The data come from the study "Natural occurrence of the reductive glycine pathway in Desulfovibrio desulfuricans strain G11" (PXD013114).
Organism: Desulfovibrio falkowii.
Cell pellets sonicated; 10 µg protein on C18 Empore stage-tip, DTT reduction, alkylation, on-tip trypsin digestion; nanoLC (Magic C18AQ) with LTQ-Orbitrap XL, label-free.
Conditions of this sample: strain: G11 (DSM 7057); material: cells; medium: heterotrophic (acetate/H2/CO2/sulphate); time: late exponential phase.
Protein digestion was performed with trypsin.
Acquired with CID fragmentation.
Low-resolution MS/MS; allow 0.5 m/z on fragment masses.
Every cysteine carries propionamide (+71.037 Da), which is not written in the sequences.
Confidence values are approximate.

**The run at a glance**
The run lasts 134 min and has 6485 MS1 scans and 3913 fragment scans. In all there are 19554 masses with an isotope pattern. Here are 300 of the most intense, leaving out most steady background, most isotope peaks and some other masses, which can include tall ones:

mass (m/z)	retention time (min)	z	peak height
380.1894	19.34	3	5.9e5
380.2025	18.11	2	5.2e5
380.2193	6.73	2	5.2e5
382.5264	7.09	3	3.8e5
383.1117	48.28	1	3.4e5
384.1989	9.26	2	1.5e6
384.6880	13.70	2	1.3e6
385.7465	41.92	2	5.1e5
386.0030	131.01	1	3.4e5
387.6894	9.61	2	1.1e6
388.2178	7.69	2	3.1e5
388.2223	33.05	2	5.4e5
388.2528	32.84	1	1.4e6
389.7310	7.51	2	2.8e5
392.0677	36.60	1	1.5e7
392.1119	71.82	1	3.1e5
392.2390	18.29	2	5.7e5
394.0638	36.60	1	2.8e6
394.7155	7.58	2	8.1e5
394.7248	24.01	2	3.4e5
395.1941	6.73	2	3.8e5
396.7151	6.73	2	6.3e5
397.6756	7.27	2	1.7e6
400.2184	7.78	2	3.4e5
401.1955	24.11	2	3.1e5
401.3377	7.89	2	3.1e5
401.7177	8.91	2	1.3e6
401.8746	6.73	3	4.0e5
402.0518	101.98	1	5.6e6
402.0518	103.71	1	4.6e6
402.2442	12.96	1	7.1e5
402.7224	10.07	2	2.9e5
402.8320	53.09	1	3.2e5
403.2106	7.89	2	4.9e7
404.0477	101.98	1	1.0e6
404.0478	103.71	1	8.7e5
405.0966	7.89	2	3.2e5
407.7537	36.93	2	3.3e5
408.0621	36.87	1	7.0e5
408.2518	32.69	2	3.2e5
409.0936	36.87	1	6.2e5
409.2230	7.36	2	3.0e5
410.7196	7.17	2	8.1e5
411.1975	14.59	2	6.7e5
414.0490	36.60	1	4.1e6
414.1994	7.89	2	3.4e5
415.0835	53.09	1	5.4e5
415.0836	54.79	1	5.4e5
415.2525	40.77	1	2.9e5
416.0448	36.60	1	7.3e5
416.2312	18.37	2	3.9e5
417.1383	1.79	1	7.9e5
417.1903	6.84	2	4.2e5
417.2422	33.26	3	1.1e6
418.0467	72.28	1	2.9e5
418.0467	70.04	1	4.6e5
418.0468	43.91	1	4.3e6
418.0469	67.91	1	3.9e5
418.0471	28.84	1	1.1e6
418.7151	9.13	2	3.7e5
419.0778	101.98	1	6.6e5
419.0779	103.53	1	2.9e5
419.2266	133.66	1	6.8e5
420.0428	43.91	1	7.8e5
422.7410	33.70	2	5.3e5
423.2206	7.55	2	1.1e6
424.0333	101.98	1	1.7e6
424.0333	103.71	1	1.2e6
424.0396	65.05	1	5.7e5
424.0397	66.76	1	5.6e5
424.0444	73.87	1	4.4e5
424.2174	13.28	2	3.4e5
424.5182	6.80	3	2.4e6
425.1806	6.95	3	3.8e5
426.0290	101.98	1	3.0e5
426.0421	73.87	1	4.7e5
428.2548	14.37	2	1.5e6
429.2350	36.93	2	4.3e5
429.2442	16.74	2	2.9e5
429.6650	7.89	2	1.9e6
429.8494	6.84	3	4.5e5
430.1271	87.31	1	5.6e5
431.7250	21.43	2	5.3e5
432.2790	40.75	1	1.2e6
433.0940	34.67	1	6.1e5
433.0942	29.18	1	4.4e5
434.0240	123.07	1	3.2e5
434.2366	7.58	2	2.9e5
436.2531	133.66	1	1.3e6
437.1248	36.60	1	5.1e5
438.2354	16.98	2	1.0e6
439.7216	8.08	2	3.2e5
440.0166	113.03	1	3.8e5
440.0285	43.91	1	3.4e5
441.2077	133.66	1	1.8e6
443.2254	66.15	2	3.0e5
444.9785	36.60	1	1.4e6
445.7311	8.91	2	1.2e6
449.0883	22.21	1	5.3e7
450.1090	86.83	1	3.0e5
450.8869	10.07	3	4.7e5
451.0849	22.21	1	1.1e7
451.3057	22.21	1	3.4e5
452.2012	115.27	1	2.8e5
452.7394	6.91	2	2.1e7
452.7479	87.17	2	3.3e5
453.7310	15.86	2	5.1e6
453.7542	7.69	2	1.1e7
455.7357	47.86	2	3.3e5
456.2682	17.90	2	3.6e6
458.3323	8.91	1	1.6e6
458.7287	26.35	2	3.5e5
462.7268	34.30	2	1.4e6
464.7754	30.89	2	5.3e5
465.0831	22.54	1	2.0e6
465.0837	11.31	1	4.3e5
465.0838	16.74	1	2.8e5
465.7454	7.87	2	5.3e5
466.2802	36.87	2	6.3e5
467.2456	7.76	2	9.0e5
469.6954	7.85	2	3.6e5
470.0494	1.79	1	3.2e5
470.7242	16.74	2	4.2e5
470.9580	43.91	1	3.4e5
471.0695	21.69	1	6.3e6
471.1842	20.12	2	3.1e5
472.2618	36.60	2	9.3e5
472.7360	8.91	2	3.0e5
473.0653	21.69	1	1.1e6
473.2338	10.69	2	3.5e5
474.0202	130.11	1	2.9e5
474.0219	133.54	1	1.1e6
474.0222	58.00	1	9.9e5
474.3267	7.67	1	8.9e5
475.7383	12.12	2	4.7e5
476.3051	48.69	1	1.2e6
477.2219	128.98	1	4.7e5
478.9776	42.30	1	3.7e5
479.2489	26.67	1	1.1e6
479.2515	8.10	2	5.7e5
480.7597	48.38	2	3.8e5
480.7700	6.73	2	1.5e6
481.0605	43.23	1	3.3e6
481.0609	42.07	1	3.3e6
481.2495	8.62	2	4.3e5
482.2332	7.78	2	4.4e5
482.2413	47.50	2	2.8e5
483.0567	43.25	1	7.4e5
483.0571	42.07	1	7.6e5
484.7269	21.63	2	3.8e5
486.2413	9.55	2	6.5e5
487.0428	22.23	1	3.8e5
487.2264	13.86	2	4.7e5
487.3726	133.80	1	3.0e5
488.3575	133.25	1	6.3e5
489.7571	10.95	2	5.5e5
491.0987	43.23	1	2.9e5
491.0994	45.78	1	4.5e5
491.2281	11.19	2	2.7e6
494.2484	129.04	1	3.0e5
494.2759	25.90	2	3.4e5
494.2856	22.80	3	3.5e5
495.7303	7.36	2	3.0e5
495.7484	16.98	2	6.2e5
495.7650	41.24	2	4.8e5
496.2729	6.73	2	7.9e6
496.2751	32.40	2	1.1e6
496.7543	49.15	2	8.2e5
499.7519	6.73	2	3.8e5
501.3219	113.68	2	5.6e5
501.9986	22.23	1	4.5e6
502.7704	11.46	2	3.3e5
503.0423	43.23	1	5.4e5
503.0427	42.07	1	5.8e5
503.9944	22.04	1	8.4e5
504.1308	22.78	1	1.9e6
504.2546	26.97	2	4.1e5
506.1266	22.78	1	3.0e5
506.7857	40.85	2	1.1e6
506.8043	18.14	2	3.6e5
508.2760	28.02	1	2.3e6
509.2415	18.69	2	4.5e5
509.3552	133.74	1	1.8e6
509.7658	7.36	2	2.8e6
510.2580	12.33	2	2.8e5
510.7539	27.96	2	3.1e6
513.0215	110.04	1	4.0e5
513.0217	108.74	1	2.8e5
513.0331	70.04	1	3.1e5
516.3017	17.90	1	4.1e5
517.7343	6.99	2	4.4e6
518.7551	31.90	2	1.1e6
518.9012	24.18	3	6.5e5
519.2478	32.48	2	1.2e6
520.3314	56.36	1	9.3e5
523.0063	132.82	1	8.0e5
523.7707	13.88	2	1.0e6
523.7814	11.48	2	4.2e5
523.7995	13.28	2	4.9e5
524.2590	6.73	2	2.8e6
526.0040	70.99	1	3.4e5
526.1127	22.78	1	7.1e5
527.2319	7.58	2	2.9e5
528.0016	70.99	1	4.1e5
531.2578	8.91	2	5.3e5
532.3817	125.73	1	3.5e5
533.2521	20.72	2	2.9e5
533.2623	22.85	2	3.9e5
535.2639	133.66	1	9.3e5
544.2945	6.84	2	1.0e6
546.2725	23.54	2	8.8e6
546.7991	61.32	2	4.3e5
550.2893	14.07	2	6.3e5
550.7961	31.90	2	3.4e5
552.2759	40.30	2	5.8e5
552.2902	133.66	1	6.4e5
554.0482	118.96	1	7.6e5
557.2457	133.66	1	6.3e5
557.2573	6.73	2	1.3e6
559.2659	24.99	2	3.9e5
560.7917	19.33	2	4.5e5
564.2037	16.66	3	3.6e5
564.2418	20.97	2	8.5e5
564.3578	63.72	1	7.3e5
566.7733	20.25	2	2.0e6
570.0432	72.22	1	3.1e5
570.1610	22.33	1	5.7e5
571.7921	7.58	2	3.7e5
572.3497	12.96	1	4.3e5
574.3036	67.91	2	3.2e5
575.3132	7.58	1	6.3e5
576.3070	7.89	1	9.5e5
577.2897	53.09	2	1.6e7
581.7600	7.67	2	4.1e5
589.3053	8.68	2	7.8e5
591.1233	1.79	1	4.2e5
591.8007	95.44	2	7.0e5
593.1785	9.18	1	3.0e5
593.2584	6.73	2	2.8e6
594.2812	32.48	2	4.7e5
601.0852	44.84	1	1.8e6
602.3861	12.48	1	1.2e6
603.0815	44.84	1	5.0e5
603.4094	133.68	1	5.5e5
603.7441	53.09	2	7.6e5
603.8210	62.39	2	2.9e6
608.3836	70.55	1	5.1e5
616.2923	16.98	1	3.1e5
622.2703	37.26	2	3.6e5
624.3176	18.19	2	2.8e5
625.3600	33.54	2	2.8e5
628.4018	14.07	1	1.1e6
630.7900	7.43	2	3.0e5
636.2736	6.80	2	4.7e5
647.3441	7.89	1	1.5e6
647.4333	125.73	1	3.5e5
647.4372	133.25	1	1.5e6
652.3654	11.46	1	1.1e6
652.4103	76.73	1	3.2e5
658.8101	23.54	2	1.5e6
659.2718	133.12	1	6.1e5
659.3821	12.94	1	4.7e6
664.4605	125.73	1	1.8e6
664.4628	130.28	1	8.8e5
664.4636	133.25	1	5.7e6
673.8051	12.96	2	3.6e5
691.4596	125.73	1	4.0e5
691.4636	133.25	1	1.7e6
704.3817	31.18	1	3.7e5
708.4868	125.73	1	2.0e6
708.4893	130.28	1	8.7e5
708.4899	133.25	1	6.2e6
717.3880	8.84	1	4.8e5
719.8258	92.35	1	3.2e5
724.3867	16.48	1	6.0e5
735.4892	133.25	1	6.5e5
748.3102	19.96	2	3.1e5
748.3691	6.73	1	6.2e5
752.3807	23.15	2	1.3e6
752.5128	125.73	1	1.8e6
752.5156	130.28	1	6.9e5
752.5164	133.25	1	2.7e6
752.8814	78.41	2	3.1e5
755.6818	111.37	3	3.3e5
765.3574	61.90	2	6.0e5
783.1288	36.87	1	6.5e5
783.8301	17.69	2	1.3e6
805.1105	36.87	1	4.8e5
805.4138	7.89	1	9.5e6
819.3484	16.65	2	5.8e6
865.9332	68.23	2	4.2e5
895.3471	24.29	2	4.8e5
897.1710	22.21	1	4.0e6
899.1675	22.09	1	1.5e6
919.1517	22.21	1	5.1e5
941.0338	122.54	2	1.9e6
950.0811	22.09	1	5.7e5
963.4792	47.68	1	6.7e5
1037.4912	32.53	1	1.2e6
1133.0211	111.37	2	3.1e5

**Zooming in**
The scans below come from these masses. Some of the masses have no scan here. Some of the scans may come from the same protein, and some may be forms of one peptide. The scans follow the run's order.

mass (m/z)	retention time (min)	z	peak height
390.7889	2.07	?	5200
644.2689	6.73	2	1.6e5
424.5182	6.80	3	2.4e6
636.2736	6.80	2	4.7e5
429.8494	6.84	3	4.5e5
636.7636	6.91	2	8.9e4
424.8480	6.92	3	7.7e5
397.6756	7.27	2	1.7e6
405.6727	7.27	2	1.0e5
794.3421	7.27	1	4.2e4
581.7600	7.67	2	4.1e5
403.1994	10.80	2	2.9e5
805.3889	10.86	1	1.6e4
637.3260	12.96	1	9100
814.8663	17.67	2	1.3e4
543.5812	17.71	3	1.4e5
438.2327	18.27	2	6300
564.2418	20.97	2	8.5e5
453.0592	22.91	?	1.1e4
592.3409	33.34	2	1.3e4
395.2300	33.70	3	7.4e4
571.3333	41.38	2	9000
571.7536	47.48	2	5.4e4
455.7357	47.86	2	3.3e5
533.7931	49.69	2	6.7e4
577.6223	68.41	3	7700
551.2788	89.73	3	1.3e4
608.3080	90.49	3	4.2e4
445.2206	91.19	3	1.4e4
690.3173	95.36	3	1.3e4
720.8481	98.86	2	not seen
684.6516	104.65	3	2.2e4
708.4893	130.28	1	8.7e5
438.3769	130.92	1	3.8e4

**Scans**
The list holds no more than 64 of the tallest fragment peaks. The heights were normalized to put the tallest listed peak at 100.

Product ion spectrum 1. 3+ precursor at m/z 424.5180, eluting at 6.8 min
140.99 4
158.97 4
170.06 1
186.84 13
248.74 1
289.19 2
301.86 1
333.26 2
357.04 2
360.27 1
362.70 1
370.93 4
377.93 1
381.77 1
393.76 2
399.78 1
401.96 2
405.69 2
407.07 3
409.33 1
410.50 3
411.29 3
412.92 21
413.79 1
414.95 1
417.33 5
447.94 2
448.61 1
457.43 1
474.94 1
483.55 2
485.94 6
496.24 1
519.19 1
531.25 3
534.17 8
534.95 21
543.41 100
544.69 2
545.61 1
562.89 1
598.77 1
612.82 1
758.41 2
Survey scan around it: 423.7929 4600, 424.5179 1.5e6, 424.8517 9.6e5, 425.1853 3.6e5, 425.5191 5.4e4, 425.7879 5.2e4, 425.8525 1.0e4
Interpreted peaks:
| m/z | ion |
|---|---|
| 417.33 | y5 |
| 531.25 | y6 |
| 485.94 | y10^2+ |
| 543.41 | y11^2+ |
| 186.84 | b2 |
| 370.93 | b7^2+ |
| 534.17 | y11-H2O^2+ |
| 158.97 | a2 |
Peptide candidates:
#1 GEDGHNMNGAAAK - very strong, 99%
Protein: Adenylyl-sulfate reductase subunit alpha (aprA, A0ABQ0E4A1)

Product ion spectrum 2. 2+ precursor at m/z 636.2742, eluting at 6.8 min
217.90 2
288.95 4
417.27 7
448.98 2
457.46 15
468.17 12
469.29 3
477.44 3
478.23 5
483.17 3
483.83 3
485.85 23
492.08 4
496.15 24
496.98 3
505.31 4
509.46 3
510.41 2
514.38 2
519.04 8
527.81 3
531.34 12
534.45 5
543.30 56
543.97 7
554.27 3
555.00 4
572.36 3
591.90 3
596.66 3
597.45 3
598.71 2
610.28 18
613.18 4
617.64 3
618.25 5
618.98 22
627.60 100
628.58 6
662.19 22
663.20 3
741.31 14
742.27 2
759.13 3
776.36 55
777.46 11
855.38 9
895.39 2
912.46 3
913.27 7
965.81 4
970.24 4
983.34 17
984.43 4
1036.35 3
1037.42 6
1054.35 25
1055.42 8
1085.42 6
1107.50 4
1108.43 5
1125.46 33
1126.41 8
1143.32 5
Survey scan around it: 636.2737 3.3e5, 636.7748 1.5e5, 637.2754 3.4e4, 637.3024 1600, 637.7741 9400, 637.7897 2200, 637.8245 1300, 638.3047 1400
Same neutral mass as scan 1, in a different charge state and at about the same time. Recurring here: that scan's y5, y6, y10^2+ and y11^2+.
Interpreted peaks:
| m/z | ion |
|---|---|
| 417.27 | y5 |
| 531.34 | y6 |
| 662.19 | y7 |
| 776.36 | y8 |
| 457.46 | y9^2+ |
| 485.85 | y10^2+ |
| 1085.42 | y11 |
| 543.30 | y11^2+ |
| 496.15 | b5 |
| 610.28 | b6 |
| 741.31 | b7 |
| 855.38 | b8 |
| 912.46 | b9 |
| 983.34 | b10 |
| 1054.35 | b11 |
| 1125.46 | b12 |
| 478.23 | b5-H2O |
| 1036.35 | b11-H2O |
| 1037.42 | b11-NH3 |
| 1107.50 | b12-H2O |
| 1108.43 | b12-NH3 |
| 468.17 | a5 |
| 627.60 | precursor-H2O^2+ |
| 496.98 | b5 isotope |
| 663.20 | y7 isotope |
| 742.27 | b7 isotope |
| 777.46 | y8 isotope |
| 984.43 | b10 isotope |
| 1055.42 | b11 isotope |
| 1126.41 | b12 isotope |
Peptide candidates:
#1 GEDGHNMNGAAAK - very strong, 99%
Protein: Adenylyl-sulfate reductase subunit alpha (aprA, A0ABQ0E4A1)

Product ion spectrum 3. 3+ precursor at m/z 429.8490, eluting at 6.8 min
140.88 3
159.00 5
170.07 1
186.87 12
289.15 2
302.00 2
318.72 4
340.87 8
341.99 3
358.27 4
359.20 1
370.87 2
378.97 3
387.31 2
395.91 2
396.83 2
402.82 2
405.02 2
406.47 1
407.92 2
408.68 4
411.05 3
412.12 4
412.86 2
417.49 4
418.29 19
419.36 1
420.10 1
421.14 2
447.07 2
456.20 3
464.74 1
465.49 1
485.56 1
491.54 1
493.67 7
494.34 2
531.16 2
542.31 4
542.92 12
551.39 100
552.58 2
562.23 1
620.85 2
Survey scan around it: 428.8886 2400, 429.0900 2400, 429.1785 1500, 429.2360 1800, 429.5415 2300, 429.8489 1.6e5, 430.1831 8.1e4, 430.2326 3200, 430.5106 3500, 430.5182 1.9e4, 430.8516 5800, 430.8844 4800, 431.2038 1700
Compared with scan 1, the neutral mass is about 15.99 Da heavier. Shared peaks include that scan's b2. Moved by the same mass, divided by the ion's charge: that scan's b7^2+ to 378.97, y10^2+ to 493.67, y11^2+ to 551.39.
Interpreted peaks:
| m/z | ion |
|---|---|
| 493.67 | y10^2+ |
| 551.39 | y11^2+ |
| 186.87 | b2 |
| 378.97 | b7^2+ |
| 159.00 | a2 |
Peptide candidates:
#1 GEDGHNM[Oxidation]NGAAAK - very strong, 98%
Protein: Adenylyl-sulfate reductase subunit alpha (aprA, A0ABQ0E4A1)

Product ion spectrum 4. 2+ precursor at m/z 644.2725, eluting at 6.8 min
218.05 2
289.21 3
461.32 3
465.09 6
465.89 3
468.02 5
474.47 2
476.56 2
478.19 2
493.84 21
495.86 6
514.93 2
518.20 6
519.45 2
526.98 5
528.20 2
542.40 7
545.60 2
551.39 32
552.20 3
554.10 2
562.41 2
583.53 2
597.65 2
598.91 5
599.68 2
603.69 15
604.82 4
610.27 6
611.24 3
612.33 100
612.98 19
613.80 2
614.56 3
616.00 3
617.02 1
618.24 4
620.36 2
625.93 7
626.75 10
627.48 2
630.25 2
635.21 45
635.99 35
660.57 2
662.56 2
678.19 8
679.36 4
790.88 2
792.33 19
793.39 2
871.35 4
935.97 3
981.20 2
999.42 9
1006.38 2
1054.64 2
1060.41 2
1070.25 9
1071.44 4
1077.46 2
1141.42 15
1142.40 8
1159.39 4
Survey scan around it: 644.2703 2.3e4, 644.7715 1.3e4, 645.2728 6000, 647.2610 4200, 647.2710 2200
Against scan 2, this peptide measures about 16.00 Da heavier. The peaks in common include scan 2's b6. Shifted by that mass: that scan's b8 to 871.35, b10 to 999.42, b11 to 1070.25, b12 to 1141.42, y7 to 678.19.
Interpreted peaks:
| m/z | ion |
|---|---|
| 218.05 | y2 |
| 289.21 | y3 |
| 678.19 | y7 |
| 792.33 | y8 |
| 493.84 | y10^2+ |
| 551.39 | y11^2+ |
| 610.27 | b6 |
| 871.35 | b8 |
| 999.42 | b10 |
| 1070.25 | b11 |
| 1141.42 | b12 |
| 981.20 | b10-H2O |
| 468.02 | a5 |
| 635.21 | precursor-H2O^2+ |
| 611.24 | b6 isotope |
| 679.36 | y7 isotope |
| 793.39 | y8 isotope |
| 1071.44 | b11 isotope |
| 1142.40 | b12 isotope |
Peptide candidates:
#1 GEDGHNM[Oxidation]NGAAAK - very strong, 99%
Protein: Adenylyl-sulfate reductase subunit alpha (aprA, A0ABQ0E4A1)

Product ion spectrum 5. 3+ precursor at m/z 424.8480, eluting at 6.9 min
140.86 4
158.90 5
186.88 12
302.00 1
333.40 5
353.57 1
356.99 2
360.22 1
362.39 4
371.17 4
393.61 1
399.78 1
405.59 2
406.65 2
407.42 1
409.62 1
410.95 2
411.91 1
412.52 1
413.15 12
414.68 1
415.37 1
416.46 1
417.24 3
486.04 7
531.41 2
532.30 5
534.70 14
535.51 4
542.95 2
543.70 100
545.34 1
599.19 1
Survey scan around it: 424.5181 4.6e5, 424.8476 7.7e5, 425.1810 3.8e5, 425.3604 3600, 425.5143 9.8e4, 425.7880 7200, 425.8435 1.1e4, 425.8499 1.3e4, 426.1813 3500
Relative to scan 2, the neutral mass is about 0.99 Da heavier. The peaks in common include scan 2's y5, y10^2+ and y11^2+.
Interpreted peaks:
| m/z | ion |
|---|---|
| 417.24 | y5 |
| 532.30 | y6 |
| 486.04 | y10^2+ |
| 543.70 | y11^2+ |
| 186.88 | b2 |
| 371.17 | b7^2+ |
| 534.70 | y11-H2O^2+ |
| 158.90 | a2 |
Peptide candidates:
#1 GEDGHNMN[Deamidated]GAAAK - moderate, 80%
Protein: Adenylyl-sulfate reductase subunit alpha (aprA, A0ABQ0E4A1), if the peptide is right

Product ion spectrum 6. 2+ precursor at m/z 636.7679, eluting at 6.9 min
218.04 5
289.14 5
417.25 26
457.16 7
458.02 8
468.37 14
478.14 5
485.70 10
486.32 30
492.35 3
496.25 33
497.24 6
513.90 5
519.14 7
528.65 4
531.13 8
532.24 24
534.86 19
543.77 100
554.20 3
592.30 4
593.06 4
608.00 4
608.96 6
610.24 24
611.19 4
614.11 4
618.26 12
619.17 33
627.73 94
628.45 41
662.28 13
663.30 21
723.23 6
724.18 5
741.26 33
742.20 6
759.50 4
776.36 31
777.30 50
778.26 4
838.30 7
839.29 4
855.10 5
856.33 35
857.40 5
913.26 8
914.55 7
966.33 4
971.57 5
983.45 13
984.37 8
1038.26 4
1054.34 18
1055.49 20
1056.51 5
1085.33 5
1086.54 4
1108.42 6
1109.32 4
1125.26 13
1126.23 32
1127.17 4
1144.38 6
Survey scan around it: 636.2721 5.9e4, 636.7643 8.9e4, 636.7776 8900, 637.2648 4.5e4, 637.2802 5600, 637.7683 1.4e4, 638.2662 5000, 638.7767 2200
Relative to scan 2, this peptide measures about 0.99 Da heavier. The peaks in common include scan 2's b5, b6, b7, y5, y10^2+ and y11^2+.
Interpreted peaks:
| m/z | ion |
|---|---|
| 218.04 | y2 |
| 289.14 | y3 |
| 417.25 | y5 |
| 532.24 | y6 |
| 663.30 | y7 |
| 777.30 | y8 |
| 914.55 | y9 |
| 971.57 | y10 |
| 486.32 | y10^2+ |
| 543.77 | y11^2+ |
| 496.25 | b5 |
| 610.24 | b6 |
| 741.26 | b7 |
| 856.33 | b8 |
| 913.26 | b9 |
| 984.37 | b10 |
| 1055.49 | b11 |
| 534.86 | y11-H2O^2+ |
| 478.14 | b5-H2O |
| 592.30 | b6-H2O |
| 723.23 | b7-H2O |
| 838.30 | b8-H2O |
| 966.33 | b10-H2O |
| 1038.26 | b11-NH3 |
| 1108.42 | b12-H2O |
| 627.73 | precursor-H2O^2+ |
| 497.24 | b5 isotope |
| 611.19 | b6 isotope |
| 742.20 | b7 isotope |
| 778.26 | y8 isotope |
| 857.40 | b8 isotope |
| 1056.51 | b11 isotope |
Peptide candidates:
#1 GEDGHNMN[Deamidated]GAAAK - very strong, 99%
Protein: Adenylyl-sulfate reductase subunit alpha (aprA, A0ABQ0E4A1)

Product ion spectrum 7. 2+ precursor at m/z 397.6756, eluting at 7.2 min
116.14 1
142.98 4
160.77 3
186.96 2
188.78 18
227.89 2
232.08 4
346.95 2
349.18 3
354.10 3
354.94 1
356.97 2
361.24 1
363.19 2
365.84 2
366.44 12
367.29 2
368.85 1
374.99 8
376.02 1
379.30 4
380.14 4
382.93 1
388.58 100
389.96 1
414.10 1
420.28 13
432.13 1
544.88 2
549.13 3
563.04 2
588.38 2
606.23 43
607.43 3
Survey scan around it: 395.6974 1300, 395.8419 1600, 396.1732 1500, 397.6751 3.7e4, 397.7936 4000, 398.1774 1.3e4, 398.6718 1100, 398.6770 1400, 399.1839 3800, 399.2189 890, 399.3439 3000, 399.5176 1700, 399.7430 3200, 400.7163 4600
Interpreted peaks:
| m/z | ion |
|---|---|
| 232.08 | y2 |
| 420.28 | y4 |
| 549.13 | y5 |
| 606.23 | y6 |
| 354.10 | y7^2+ |
| 188.78 | b2 |
| 374.99 | b4 |
| 388.58 | precursor-H2O^2+ |
| 376.02 | b4 isotope |
Peptide candidates:
#1 STGEGMGR - very strong, 99%
Protein: Adenylyl-sulfate reductase subunit alpha (aprA, A0ABQ0E4A1)

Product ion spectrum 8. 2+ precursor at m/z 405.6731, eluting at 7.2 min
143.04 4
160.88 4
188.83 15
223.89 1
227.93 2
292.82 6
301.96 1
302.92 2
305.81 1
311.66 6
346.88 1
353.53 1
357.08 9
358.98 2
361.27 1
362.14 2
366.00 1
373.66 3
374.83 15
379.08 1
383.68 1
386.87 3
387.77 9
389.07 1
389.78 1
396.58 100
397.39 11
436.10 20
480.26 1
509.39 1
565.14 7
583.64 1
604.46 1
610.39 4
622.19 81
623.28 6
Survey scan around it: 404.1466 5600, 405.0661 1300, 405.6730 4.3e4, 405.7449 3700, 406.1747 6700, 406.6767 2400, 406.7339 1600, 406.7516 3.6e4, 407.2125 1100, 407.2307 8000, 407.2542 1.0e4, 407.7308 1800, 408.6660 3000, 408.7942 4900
Against scan 7, the neutral mass is about 16.00 Da heavier. Shared peaks include that scan's b2. Moved by the same mass: that scan's y4 to 436.10, y5 to 565.14, y6 to 622.19.
Interpreted peaks:
| m/z | ion |
|---|---|
| 436.10 | y4 |
| 565.14 | y5 |
| 622.19 | y6 |
| 311.66 | y6^2+ |
| 188.83 | b2 |
| 357.08 | b4-H2O |
| 160.88 | a2 |
| 396.58 | precursor-H2O^2+ |
| 623.28 | y6 isotope |
Peptide candidates:
#1 STGEGM[Oxidation]GR - very strong, 99%
Protein: Adenylyl-sulfate reductase subunit alpha (aprA, A0ABQ0E4A1)

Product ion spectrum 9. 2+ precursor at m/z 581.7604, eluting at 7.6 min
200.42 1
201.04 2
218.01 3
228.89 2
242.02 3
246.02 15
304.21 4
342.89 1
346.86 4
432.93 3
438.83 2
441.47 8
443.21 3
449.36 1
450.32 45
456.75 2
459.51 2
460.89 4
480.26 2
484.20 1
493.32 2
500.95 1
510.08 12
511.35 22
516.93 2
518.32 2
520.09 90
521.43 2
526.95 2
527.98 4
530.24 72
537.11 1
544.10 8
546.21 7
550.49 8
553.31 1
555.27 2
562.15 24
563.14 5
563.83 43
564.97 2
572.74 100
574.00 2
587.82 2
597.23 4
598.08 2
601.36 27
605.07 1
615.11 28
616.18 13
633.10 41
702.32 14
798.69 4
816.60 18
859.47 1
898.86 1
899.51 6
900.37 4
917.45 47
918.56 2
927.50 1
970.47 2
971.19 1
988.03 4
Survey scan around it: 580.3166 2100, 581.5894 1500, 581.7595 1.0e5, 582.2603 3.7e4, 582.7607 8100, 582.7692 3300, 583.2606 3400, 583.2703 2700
Interpreted peaks:
| m/z | ion |
|---|---|
| 304.21 | y2 |
| 530.24 | y4 |
| 601.36 | y5 |
| 702.32 | y6 |
| 816.60 | y7 |
| 917.45 | y8 |
| 546.21 | y9^2+ |
| 246.02 | b2 |
| 562.15 | b5 |
| 633.10 | b6 |
| 899.51 | y8-H2O |
| 450.32 | y8-H2O^2+ |
| 443.21 | b4-H2O |
| 544.10 | b5-H2O |
| 615.11 | b6-H2O |
| 218.01 | a2 |
| 572.74 | precursor-H2O^2+ |
| 563.14 | b5 isotope |
| 918.56 | y8 isotope |
Peptide candidates:
#1 ACTNTAPEER - very strong, 99%
Protein: Adenylyl-sulfate reductase subunit alpha (aprA, A0ABQ0E4A1)

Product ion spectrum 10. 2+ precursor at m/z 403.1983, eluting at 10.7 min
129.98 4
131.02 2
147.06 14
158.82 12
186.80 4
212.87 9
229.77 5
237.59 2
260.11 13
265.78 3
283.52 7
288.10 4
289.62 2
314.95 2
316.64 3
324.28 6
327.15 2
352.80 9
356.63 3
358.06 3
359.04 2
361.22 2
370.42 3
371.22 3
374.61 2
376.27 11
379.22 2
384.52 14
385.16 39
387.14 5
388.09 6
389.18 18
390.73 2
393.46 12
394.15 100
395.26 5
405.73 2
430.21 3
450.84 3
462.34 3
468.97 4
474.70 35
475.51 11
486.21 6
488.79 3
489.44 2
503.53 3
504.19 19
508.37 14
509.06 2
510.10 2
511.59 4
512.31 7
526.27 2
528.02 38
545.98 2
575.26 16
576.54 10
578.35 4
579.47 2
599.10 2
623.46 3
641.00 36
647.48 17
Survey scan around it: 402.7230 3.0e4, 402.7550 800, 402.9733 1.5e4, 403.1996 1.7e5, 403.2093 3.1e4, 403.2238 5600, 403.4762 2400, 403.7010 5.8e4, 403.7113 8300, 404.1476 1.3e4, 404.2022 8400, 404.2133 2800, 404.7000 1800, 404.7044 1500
Interpreted peaks:
| m/z | ion |
|---|---|
| 147.06 | y1 |
| 260.11 | y2 |
| 389.18 | y3 |
| 504.19 | y4 |
| 575.26 | y5 |
| 486.21 | y4-H2O |
| 394.15 | precursor-H2O^2+ |
Peptide candidates:
#1 ETADELK - very strong, 98%
Protein: Adenylyl-sulfate reductase subunit alpha (aprA, A0ABQ0E4A1)

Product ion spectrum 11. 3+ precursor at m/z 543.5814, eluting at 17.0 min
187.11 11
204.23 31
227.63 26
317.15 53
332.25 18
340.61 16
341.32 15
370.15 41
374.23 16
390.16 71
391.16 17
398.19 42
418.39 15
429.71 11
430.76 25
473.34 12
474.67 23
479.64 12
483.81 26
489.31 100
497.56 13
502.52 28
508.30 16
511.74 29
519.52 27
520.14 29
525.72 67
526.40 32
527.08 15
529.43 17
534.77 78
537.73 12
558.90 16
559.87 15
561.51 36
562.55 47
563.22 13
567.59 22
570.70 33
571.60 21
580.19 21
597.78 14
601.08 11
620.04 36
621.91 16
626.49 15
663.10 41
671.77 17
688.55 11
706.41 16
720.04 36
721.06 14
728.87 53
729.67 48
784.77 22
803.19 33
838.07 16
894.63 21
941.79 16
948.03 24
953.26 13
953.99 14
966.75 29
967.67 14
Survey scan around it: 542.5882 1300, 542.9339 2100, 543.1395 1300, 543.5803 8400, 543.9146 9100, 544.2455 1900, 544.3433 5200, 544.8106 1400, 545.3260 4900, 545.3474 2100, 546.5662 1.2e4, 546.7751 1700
Interpreted peaks:
| m/z | ion |
|---|---|
| 390.16 | y3 |
| 489.31 | y4 |
| 663.10 | y5 |
| 332.25 | y5^2+ |
| 671.77 | y11^2+ |
| 728.87 | y12^2+ |
| 520.14 | y13^3+ |
| 374.23 | b4 |
| 803.19 | b8 |
| 483.81 | b9^2+ |
| 570.70 | b10^2+ |
| 537.73 | precursor-H2O^3+ |
| 391.16 | y3 isotope |
Peptide candidates:
#1 ATNSKGEDYCVTNR - very strong, 99%
Protein: Adenylyl-sulfate reductase subunit alpha (aprA, A0ABQ0E4A1)

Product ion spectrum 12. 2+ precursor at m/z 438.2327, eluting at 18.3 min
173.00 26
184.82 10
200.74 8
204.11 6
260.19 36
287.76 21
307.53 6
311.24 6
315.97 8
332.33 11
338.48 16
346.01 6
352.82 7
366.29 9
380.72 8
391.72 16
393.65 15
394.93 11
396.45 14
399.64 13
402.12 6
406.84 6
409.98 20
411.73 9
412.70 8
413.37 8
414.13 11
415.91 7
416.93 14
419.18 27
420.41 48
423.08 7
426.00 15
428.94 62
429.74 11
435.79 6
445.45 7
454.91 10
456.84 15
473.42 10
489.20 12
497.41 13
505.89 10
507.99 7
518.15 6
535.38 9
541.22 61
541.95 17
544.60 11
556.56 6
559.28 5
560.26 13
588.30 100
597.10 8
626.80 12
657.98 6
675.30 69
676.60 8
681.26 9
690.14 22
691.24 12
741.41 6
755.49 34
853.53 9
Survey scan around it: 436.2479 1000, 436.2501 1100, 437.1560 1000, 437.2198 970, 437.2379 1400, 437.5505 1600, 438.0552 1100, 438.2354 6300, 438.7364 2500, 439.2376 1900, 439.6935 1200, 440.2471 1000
Interpreted peaks:
| m/z | ion |
|---|---|
| 489.20 | y5 |
| 588.30 | y6 |
| 260.19 | a2 |
| 559.28 | a5 |
| 428.94 | precursor-H2O^2+ |
Peptide candidates:
#1 CIVAEAAK - moderate, 70%
Protein: Adenylyl-sulfate reductase subunit alpha (aprA, A0ABQ0E4A1), if the peptide is right

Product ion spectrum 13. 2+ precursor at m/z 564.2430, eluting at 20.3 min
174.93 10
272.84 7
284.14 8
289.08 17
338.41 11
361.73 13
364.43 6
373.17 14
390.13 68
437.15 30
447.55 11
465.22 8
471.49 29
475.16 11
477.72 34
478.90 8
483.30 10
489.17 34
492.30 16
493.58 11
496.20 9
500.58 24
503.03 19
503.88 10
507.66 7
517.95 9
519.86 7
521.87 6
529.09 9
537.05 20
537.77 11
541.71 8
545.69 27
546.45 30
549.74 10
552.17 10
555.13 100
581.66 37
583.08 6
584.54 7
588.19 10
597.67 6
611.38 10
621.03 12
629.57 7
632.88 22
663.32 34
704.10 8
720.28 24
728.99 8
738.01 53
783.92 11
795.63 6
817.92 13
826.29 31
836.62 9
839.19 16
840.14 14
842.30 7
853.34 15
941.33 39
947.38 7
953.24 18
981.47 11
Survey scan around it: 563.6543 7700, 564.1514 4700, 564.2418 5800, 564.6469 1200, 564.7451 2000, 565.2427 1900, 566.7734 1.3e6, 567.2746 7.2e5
Relative to scan 11, this peptide measures about 501.25 Da lighter. Shared peaks include scan 11's y3, y4 and y5.
Interpreted peaks:
| m/z | ion |
|---|---|
| 174.93 | y1 |
| 289.08 | y2 |
| 390.13 | y3 |
| 489.17 | y4 |
| 663.32 | y5 |
| 826.29 | y6 |
| 941.33 | y7 |
| 465.22 | b4 |
| 839.19 | b7 |
| 953.24 | b8 |
| 284.14 | b3-H2O |
| 621.03 | b5-H2O |
| 720.28 | b6-H2O |
| 555.13 | precursor-H2O^2+ |
Peptide candidates:
#1 GEDYCVTNR - very strong, 99%
Protein: Adenylyl-sulfate reductase subunit alpha (aprA, A0ABQ0E4A1)

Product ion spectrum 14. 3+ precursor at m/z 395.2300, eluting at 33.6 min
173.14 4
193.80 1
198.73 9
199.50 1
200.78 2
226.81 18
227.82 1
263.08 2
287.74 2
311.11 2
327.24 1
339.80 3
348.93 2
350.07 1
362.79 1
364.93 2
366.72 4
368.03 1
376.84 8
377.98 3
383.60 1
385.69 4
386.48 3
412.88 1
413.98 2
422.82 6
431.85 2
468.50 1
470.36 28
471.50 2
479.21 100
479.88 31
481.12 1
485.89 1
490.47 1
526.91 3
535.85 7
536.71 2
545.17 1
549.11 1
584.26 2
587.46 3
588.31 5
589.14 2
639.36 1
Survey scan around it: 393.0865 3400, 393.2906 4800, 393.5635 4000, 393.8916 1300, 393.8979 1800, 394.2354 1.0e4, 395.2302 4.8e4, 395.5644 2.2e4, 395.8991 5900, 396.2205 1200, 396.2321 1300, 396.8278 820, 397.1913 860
Interpreted peaks:
| m/z | ion |
|---|---|
| 479.21 | y8^2+ |
| 535.85 | y9^2+ |
| 226.81 | b2 |
| 198.73 | a2 |
| 470.36 | y8-H2O^2+ or y8-NH3^2+ |
Peptide candidates:
#1 LLLDKNTPNR - very strong, 98%
Protein: Adenylyl-sulfate reductase subunit alpha (aprA, A0ABQ0E4A1)

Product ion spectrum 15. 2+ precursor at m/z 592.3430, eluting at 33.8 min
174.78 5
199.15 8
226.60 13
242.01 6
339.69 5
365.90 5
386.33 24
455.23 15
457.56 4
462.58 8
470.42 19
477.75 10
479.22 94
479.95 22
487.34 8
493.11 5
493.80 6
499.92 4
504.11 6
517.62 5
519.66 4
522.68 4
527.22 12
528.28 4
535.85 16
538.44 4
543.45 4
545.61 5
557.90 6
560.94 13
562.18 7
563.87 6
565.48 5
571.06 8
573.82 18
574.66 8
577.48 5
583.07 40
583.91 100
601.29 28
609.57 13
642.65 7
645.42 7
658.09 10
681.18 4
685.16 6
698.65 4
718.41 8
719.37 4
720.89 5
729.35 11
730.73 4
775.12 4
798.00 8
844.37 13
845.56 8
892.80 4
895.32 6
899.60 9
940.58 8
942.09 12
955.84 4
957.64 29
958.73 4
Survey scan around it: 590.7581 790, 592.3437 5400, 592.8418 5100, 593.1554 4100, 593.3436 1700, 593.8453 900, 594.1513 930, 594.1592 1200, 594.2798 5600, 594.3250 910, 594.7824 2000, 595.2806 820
Interpreted peaks:
| m/z | ion |
|---|---|
| 386.33 | y3 |
| 487.34 | y4 |
| 601.29 | y5 |
| 729.35 | y6 |
| 844.37 | y7 |
| 957.64 | y8 |
| 479.22 | y8^2+ |
| 535.85 | y9^2+ |
| 455.23 | b4 |
| 470.42 | y8-H2O^2+ |
| 199.15 | a2 |
| 583.07 | precursor-H2O^2+ |
| 845.56 | y7 isotope |
| 958.73 | y8 isotope |
Peptide candidates:
#1 LLLDKNTPNR - very strong, 99%
Protein: Adenylyl-sulfate reductase subunit alpha (aprA, A0ABQ0E4A1)

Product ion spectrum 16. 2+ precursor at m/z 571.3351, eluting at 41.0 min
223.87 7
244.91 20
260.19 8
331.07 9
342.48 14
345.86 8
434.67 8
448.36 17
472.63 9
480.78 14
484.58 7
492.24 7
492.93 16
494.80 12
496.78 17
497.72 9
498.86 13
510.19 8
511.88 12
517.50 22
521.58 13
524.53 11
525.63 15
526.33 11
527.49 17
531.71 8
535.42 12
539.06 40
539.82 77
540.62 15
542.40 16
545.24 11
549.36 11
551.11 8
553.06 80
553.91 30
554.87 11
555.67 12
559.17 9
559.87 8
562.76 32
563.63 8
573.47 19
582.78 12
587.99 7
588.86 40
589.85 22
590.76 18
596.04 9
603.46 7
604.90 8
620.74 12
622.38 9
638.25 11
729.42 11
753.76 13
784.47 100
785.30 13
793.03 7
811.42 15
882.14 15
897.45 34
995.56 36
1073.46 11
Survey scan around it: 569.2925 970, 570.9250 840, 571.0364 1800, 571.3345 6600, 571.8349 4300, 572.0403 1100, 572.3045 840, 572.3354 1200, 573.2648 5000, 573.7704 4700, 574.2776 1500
Interpreted peaks:
| m/z | ion |
|---|---|
| 260.19 | y2 |
| 331.07 | y3 |
| 784.47 | y7 |
| 897.45 | y8 |
| 244.91 | b2 |
| 811.42 | b7 |
| 995.56 | b9 |
| 785.30 | y7 isotope |
Peptide candidates:
#1 PM[Oxidation]IPVKEAIK - very strong, 98%
Protein: Adenylyl-sulfate reductase subunit alpha (aprA, A0ABQ0E4A1)

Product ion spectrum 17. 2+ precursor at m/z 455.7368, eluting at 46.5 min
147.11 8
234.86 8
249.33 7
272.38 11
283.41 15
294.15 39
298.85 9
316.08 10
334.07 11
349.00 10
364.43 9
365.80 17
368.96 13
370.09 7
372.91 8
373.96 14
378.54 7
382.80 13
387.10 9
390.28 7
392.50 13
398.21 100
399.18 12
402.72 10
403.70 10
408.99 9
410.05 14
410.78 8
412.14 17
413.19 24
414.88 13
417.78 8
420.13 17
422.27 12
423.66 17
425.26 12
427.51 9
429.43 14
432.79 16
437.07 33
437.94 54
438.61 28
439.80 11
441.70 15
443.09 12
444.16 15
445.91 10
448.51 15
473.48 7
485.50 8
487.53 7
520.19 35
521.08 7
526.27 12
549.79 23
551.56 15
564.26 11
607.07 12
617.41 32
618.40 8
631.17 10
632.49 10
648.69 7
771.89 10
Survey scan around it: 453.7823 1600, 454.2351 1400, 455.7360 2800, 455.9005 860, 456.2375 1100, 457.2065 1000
Interpreted peaks:
| m/z | ion |
|---|---|
| 147.11 | y1 |
| 294.15 | y2 |
| 520.19 | y4 |
| 398.21 | y6^2+ |
| 617.41 | b5 |
| 521.08 | y4 isotope |
| 618.40 | b5 isotope |
Peptide candidates:
#1 DFKPEFK - strong, 90%
Protein: Adenylyl-sulfate reductase subunit alpha (aprA, A0ABQ0E4A1)

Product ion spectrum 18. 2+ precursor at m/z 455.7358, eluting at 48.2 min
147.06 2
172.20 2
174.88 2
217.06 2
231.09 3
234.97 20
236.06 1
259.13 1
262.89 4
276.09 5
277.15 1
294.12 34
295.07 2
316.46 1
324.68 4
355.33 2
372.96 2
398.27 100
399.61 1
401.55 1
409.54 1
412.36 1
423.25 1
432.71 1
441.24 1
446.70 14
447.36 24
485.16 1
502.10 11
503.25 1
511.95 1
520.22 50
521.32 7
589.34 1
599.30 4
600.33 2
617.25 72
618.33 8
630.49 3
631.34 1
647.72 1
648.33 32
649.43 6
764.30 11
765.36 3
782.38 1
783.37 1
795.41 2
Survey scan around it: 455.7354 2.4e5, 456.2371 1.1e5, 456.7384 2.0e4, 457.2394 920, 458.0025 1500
The same precursor as scan 17, but 2 min later. The peaks in common include that scan's b5, y1, y2, y4 and y6^2+.
Interpreted peaks:
| m/z | ion |
|---|---|
| 147.06 | y1 |
| 294.12 | y2 |
| 520.22 | y4 |
| 648.33 | y5 |
| 324.68 | y5^2+ |
| 398.27 | y6^2+ |
| 617.25 | b5 |
| 764.30 | b6 |
| 276.09 | y2-H2O |
| 599.30 | b5-H2O |
| 234.97 | a2 |
| 446.70 | precursor-H2O^2+ |
| 521.32 | y4 isotope |
| 600.33 | b5-H2O isotope |
| 618.33 | b5 isotope |
| 649.43 | y5 isotope |
| 765.36 | b6 isotope |
Peptide candidates:
#1 DFKPEFK - very strong, 98%
Protein: Adenylyl-sulfate reductase subunit alpha (aprA, A0ABQ0E4A1)

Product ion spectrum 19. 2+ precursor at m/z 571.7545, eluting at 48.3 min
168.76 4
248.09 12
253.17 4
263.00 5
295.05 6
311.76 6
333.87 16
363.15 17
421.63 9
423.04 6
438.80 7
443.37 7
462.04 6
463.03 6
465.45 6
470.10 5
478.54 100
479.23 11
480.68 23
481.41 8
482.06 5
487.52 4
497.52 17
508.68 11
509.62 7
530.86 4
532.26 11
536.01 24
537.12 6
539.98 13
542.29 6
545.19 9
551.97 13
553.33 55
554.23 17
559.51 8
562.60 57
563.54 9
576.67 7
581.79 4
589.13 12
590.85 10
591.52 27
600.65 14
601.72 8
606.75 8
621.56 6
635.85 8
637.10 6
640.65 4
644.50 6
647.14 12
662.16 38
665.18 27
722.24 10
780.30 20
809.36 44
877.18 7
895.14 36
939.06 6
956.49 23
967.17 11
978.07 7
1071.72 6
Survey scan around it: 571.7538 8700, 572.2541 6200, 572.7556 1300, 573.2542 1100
Interpreted peaks:
| m/z | ion |
|---|---|
| 248.09 | y2 |
| 363.15 | y3 |
| 662.16 | y6 |
| 809.36 | y7 |
| 956.49 | y8 |
| 478.54 | y8^2+ |
| 333.87 | b3 |
| 551.97 | b5 |
| 665.18 | b6 |
| 780.30 | b7 |
| 895.14 | b8 |
| 463.03 | b4-H2O |
| 647.14 | b6-H2O |
| 877.18 | b8-H2O |
| 562.60 | precursor-H2O^2+ |
Peptide candidates:
#1 ADFM[Oxidation]ALDDTK - very strong, 99%
Protein: Adenylyl-sulfate reductase subunit alpha (aprA, A0ABQ0E4A1)

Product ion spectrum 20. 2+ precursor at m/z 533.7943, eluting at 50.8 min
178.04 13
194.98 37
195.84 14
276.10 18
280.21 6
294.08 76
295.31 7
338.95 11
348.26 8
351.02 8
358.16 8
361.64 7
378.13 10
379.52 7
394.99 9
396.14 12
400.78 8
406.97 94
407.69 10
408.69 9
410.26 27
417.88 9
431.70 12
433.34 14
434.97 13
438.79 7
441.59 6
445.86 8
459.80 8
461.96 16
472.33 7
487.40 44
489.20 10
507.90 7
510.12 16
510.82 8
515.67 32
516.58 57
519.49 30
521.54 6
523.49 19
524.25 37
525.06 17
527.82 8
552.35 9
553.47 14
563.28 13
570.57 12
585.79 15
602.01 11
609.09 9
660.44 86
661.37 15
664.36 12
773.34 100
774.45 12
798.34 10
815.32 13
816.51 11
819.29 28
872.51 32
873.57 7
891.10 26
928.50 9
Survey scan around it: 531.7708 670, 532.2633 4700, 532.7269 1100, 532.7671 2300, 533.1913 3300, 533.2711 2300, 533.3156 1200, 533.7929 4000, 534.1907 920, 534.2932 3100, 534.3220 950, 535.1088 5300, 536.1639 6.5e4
Interpreted peaks:
| m/z | ion |
|---|---|
| 461.96 | y3 |
| 563.28 | y4 |
| 660.44 | y5 |
| 773.34 | y6 |
| 872.51 | y7 |
| 194.98 | b2 |
| 294.08 | b3 |
| 406.97 | b4 |
| 276.10 | b3-H2O |
| 661.37 | y5 isotope |
| 774.45 | y6 isotope |
| 873.57 | y7 isotope |
Peptide candidates:
#1 GHVIPTCLR - very strong, 99%
Protein: Adenylyl-sulfate reductase subunit alpha (aprA, A0ABQ0E4A1)

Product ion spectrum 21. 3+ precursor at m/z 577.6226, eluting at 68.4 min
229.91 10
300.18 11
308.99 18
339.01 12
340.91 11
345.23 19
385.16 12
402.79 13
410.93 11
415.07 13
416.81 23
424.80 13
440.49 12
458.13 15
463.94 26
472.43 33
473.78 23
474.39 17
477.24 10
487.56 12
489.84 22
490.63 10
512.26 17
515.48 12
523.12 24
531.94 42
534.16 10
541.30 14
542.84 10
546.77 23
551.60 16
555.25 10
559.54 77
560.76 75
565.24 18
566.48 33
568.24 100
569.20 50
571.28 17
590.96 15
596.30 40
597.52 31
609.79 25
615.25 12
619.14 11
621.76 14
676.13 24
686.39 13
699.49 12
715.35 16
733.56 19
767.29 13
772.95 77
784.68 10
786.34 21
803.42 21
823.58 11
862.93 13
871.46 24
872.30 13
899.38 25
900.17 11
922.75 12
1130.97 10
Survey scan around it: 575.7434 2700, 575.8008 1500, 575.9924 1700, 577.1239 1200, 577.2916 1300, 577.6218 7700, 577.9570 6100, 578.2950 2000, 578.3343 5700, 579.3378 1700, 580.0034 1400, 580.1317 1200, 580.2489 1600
Interpreted peaks:
| m/z | ion |
|---|---|
| 345.23 | y3 |
| 458.13 | y4 |
| 416.81 | y7^2+ |
| 473.78 | y8^2+ |
| 523.12 | y9^2+ |
| 772.95 | y14^2+ |
| 686.39 | b7 |
| 899.38 | b9 |
Peptide candidates:
#1 DASTDPVVNPNYITPK - very strong, 99%
Protein: Adenylyl-sulfate reductase subunit alpha (aprA, A0ABQ0E4A1)

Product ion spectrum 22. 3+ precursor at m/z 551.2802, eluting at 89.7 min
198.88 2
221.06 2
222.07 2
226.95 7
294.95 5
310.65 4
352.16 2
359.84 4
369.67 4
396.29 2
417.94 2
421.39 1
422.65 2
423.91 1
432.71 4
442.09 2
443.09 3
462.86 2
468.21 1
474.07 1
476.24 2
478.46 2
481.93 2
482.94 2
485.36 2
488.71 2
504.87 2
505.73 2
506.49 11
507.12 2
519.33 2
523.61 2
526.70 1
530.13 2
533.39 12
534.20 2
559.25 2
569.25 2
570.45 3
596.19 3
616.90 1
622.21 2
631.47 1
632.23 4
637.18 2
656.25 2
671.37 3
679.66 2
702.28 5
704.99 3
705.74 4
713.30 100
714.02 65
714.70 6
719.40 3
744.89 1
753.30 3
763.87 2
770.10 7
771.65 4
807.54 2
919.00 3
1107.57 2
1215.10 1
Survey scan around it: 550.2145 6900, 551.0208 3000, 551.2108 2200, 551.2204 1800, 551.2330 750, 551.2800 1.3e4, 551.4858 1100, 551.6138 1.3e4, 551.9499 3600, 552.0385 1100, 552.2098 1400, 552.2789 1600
Interpreted peaks:
| m/z | ion |
|---|---|
| 569.25 | y5 |
| 713.30 | y11^2+ |
| 770.10 | y12^2+ |
| 753.30 | b12^2+ |
| 533.39 | b8-H2O^2+ |
Peptide candidates:
#1 LIYRPYYNFM[Oxidation]AGK - very strong, 99%
Protein: Adenylyl-sulfate reductase subunit alpha (aprA, A0ABQ0E4A1)

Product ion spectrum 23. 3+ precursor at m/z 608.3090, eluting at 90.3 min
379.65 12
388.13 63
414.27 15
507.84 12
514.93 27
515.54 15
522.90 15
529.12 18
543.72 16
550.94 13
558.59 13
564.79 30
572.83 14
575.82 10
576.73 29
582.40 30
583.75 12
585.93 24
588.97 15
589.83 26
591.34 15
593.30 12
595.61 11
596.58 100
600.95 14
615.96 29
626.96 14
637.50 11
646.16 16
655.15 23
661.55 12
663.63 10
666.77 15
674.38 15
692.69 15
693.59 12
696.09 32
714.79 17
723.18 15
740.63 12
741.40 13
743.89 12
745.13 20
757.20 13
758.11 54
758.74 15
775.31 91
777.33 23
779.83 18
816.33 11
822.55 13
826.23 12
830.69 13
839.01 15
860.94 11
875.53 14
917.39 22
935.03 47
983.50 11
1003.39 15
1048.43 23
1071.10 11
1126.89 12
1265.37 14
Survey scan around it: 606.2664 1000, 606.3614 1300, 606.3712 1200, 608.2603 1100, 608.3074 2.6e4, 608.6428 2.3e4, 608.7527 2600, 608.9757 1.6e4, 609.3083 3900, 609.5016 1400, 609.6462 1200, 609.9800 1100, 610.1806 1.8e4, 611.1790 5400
Interpreted peaks:
| m/z | ion |
|---|---|
| 388.13 | y6^2+ |
| 615.96 | b6 |
| 935.03 | b9 |
| 1048.43 | b10 |
| 758.11 | y6-NH3 |
| 696.09 | y12-H2O^2+ |
| 745.13 | b7-H2O |
| 514.93 | b5 or y4-NH3 |
| 775.31 | y6 or b14^2+ |
Peptide candidates:
#1 TALQTTFATLNEEQQK - very strong, 99%
Protein: Adenylyl-sulfate reductase subunit alpha (aprA, A0ABQ0E4A1)

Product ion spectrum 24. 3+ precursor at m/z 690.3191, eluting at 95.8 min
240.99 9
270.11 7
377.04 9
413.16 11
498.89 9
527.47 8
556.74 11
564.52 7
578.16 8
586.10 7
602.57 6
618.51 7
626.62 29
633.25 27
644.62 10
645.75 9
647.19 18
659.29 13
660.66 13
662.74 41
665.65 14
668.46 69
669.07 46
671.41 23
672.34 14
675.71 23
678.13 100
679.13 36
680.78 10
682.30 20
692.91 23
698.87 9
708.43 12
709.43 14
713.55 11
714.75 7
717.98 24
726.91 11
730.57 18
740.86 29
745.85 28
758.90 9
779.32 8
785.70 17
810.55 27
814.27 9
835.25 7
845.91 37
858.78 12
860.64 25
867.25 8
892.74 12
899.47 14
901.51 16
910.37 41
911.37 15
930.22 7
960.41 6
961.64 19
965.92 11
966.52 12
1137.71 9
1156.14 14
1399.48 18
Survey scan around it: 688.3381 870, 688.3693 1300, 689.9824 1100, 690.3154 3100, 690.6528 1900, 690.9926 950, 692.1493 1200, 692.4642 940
Interpreted peaks:
| m/z | ion |
|---|---|
| 660.66 | y13^2+ |
| 745.85 | y15^2+ |
| 810.55 | y16^2+ |
| 910.37 | y18^2+ |
| 578.16 | b5 |
| 586.10 | b10^2+ |
| 785.70 | b15^2+ |
| 961.64 | b19^2+ |
| 708.43 | y14-H2O^2+ |
| 901.51 | y18-H2O^2+ |
Peptide candidates:
#1 M[Oxidation]TTVEGLFTCADGVGASGHK isolated at M+1 - moderate, 75%
Protein: Adenylyl-sulfate reductase subunit alpha (aprA, A0ABQ0E4A1), if the peptide is right

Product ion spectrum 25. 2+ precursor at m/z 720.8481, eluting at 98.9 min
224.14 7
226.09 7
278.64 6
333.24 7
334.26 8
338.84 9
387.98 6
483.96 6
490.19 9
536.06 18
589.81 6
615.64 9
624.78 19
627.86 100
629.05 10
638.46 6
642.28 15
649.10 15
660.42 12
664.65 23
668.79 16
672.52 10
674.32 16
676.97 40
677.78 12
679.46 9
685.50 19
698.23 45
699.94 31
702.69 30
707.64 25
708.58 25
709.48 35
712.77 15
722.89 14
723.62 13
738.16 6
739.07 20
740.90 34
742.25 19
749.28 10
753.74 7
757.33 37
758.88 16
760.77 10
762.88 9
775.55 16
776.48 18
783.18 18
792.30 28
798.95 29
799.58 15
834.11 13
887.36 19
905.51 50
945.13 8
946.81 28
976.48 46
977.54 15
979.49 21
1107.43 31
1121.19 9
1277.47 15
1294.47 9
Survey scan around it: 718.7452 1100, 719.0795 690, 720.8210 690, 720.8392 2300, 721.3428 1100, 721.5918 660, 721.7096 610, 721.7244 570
Against scan 19, this peptide measures about 298.19 Da heavier. The peaks in common include scan 19's b3. Shifted by that mass, divided by the ion's charge: scan 19's y7 to 1107.43 (y9 here), y8^2+ to 627.86 (y10^2+ here).
Interpreted peaks:
| m/z | ion |
|---|---|
| 333.24 | y2 |
| 792.30 | y6 |
| 905.51 | y7 |
| 976.48 | y8 |
| 1107.43 | y9 |
| 627.86 | y10^2+ |
| 685.50 | y11^2+ |
| 334.26 | b3 |
| 536.06 | b5 |
| 649.10 | b6 |
| 1294.47 | b11 |
| 887.36 | y7-H2O |
| 1277.47 | b11-NH3 |
| 977.54 | y8 isotope |
Peptide candidates:
#1 ADFMALDDTKWK - strong, 90%
Protein: Adenylyl-sulfate reductase subunit alpha (aprA, A0ABQ0E4A1)

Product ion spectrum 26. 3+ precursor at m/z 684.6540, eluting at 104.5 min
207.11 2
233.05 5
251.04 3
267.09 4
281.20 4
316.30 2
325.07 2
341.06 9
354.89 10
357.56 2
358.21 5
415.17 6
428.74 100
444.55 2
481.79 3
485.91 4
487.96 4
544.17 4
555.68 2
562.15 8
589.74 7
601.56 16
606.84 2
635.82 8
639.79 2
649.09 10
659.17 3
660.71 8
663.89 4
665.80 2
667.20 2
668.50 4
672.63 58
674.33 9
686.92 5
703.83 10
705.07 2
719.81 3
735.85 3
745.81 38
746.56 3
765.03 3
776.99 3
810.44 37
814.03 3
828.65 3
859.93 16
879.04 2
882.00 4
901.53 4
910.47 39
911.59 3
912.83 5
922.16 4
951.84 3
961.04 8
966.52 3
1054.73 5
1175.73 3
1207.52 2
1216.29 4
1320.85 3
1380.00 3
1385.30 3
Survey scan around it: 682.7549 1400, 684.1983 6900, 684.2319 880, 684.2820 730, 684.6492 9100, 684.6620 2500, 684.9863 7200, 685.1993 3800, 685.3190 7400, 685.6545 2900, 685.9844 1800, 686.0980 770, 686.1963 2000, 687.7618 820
Interpreted peaks:
| m/z | ion |
|---|---|
| 341.06 | y3 |
| 660.71 | y13^2+ |
| 745.81 | y15^2+ |
| 810.44 | y16^2+ |
| 859.93 | y17^2+ |
| 910.47 | y18^2+ |
| 961.04 | y19^2+ |
| 233.05 | b2 |
| 562.15 | b5 |
| 267.09 | y2-NH3 |
| 415.17 | b4-H2O |
| 544.17 | b5-H2O |
| 601.56 | y18-H2O^3+ or y18-NH3^3+ |
Peptide candidates:
#1 MTTVEGLFTCADGVGASGHK - strong, 90%
Protein: Adenylyl-sulfate reductase subunit alpha (aprA, A0ABQ0E4A1)

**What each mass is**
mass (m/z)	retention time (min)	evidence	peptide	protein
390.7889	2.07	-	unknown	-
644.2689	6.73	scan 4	GEDGHNM[Oxidation]NGAAAK	aprA
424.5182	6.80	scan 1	GEDGHNMNGAAAK	aprA
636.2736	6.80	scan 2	GEDGHNMNGAAAK	aprA
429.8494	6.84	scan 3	GEDGHNM[Oxidation]NGAAAK	aprA
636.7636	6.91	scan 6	GEDGHNMN[Deamidated]GAAAK	aprA
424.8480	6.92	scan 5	GEDGHNMN[Deamidated]GAAAK (uncertain)	aprA, if the peptide is right
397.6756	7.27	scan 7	STGEGMGR	aprA
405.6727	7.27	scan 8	STGEGM[Oxidation]GR	aprA
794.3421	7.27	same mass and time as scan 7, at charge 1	STGEGMGR	aprA
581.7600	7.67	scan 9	ACTNTAPEER	aprA
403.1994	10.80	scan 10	ETADELK	aprA
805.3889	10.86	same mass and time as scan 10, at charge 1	ETADELK	aprA
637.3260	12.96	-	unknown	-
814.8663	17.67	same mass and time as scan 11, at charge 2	ATNSKGEDYCVTNR	aprA
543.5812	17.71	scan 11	ATNSKGEDYCVTNR	aprA
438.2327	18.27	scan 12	CIVAEAAK (uncertain)	aprA, if the peptide is right
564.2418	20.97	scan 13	GEDYCVTNR	aprA
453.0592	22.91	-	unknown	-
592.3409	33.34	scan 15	LLLDKNTPNR	aprA
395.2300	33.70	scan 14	LLLDKNTPNR	aprA
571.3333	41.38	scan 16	PM[Oxidation]IPVKEAIK	aprA
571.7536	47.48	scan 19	ADFM[Oxidation]ALDDTK	aprA
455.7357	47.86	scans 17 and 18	DFKPEFK	aprA
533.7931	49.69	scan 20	GHVIPTCLR	aprA
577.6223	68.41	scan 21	DASTDPVVNPNYITPK	aprA
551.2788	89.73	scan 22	LIYRPYYNFM[Oxidation]AGK	aprA
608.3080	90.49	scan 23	TALQTTFATLNEEQQK	aprA
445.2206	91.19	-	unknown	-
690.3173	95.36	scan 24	M[Oxidation]TTVEGLFTCADGVGASGHK isolated at M+1 (uncertain)	aprA, if the peptide is right
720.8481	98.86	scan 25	ADFMALDDTKWK	aprA
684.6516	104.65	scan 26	MTTVEGLFTCADGVGASGHK	aprA
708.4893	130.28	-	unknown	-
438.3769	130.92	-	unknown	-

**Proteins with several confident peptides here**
- Scans 1, 2, 3, 4, 6, 7, 8, 9, 10, 11, 13, 14, 15, 16, 17, 18, 19, 20, 21, 22, 23, 25 and 26: 16 peptides of Adenylyl-sulfate reductase subunit alpha (aprA, A0ABQ0E4A1). These scans cover residues 2-11, 129-141, 194-203, 240-247, 299-312, 326-334, 355-370, 392-401, 449-468, 493-506, 508-536 and 624-635 of its 662 residues. Scans 5, 12 and 24 may belong here too.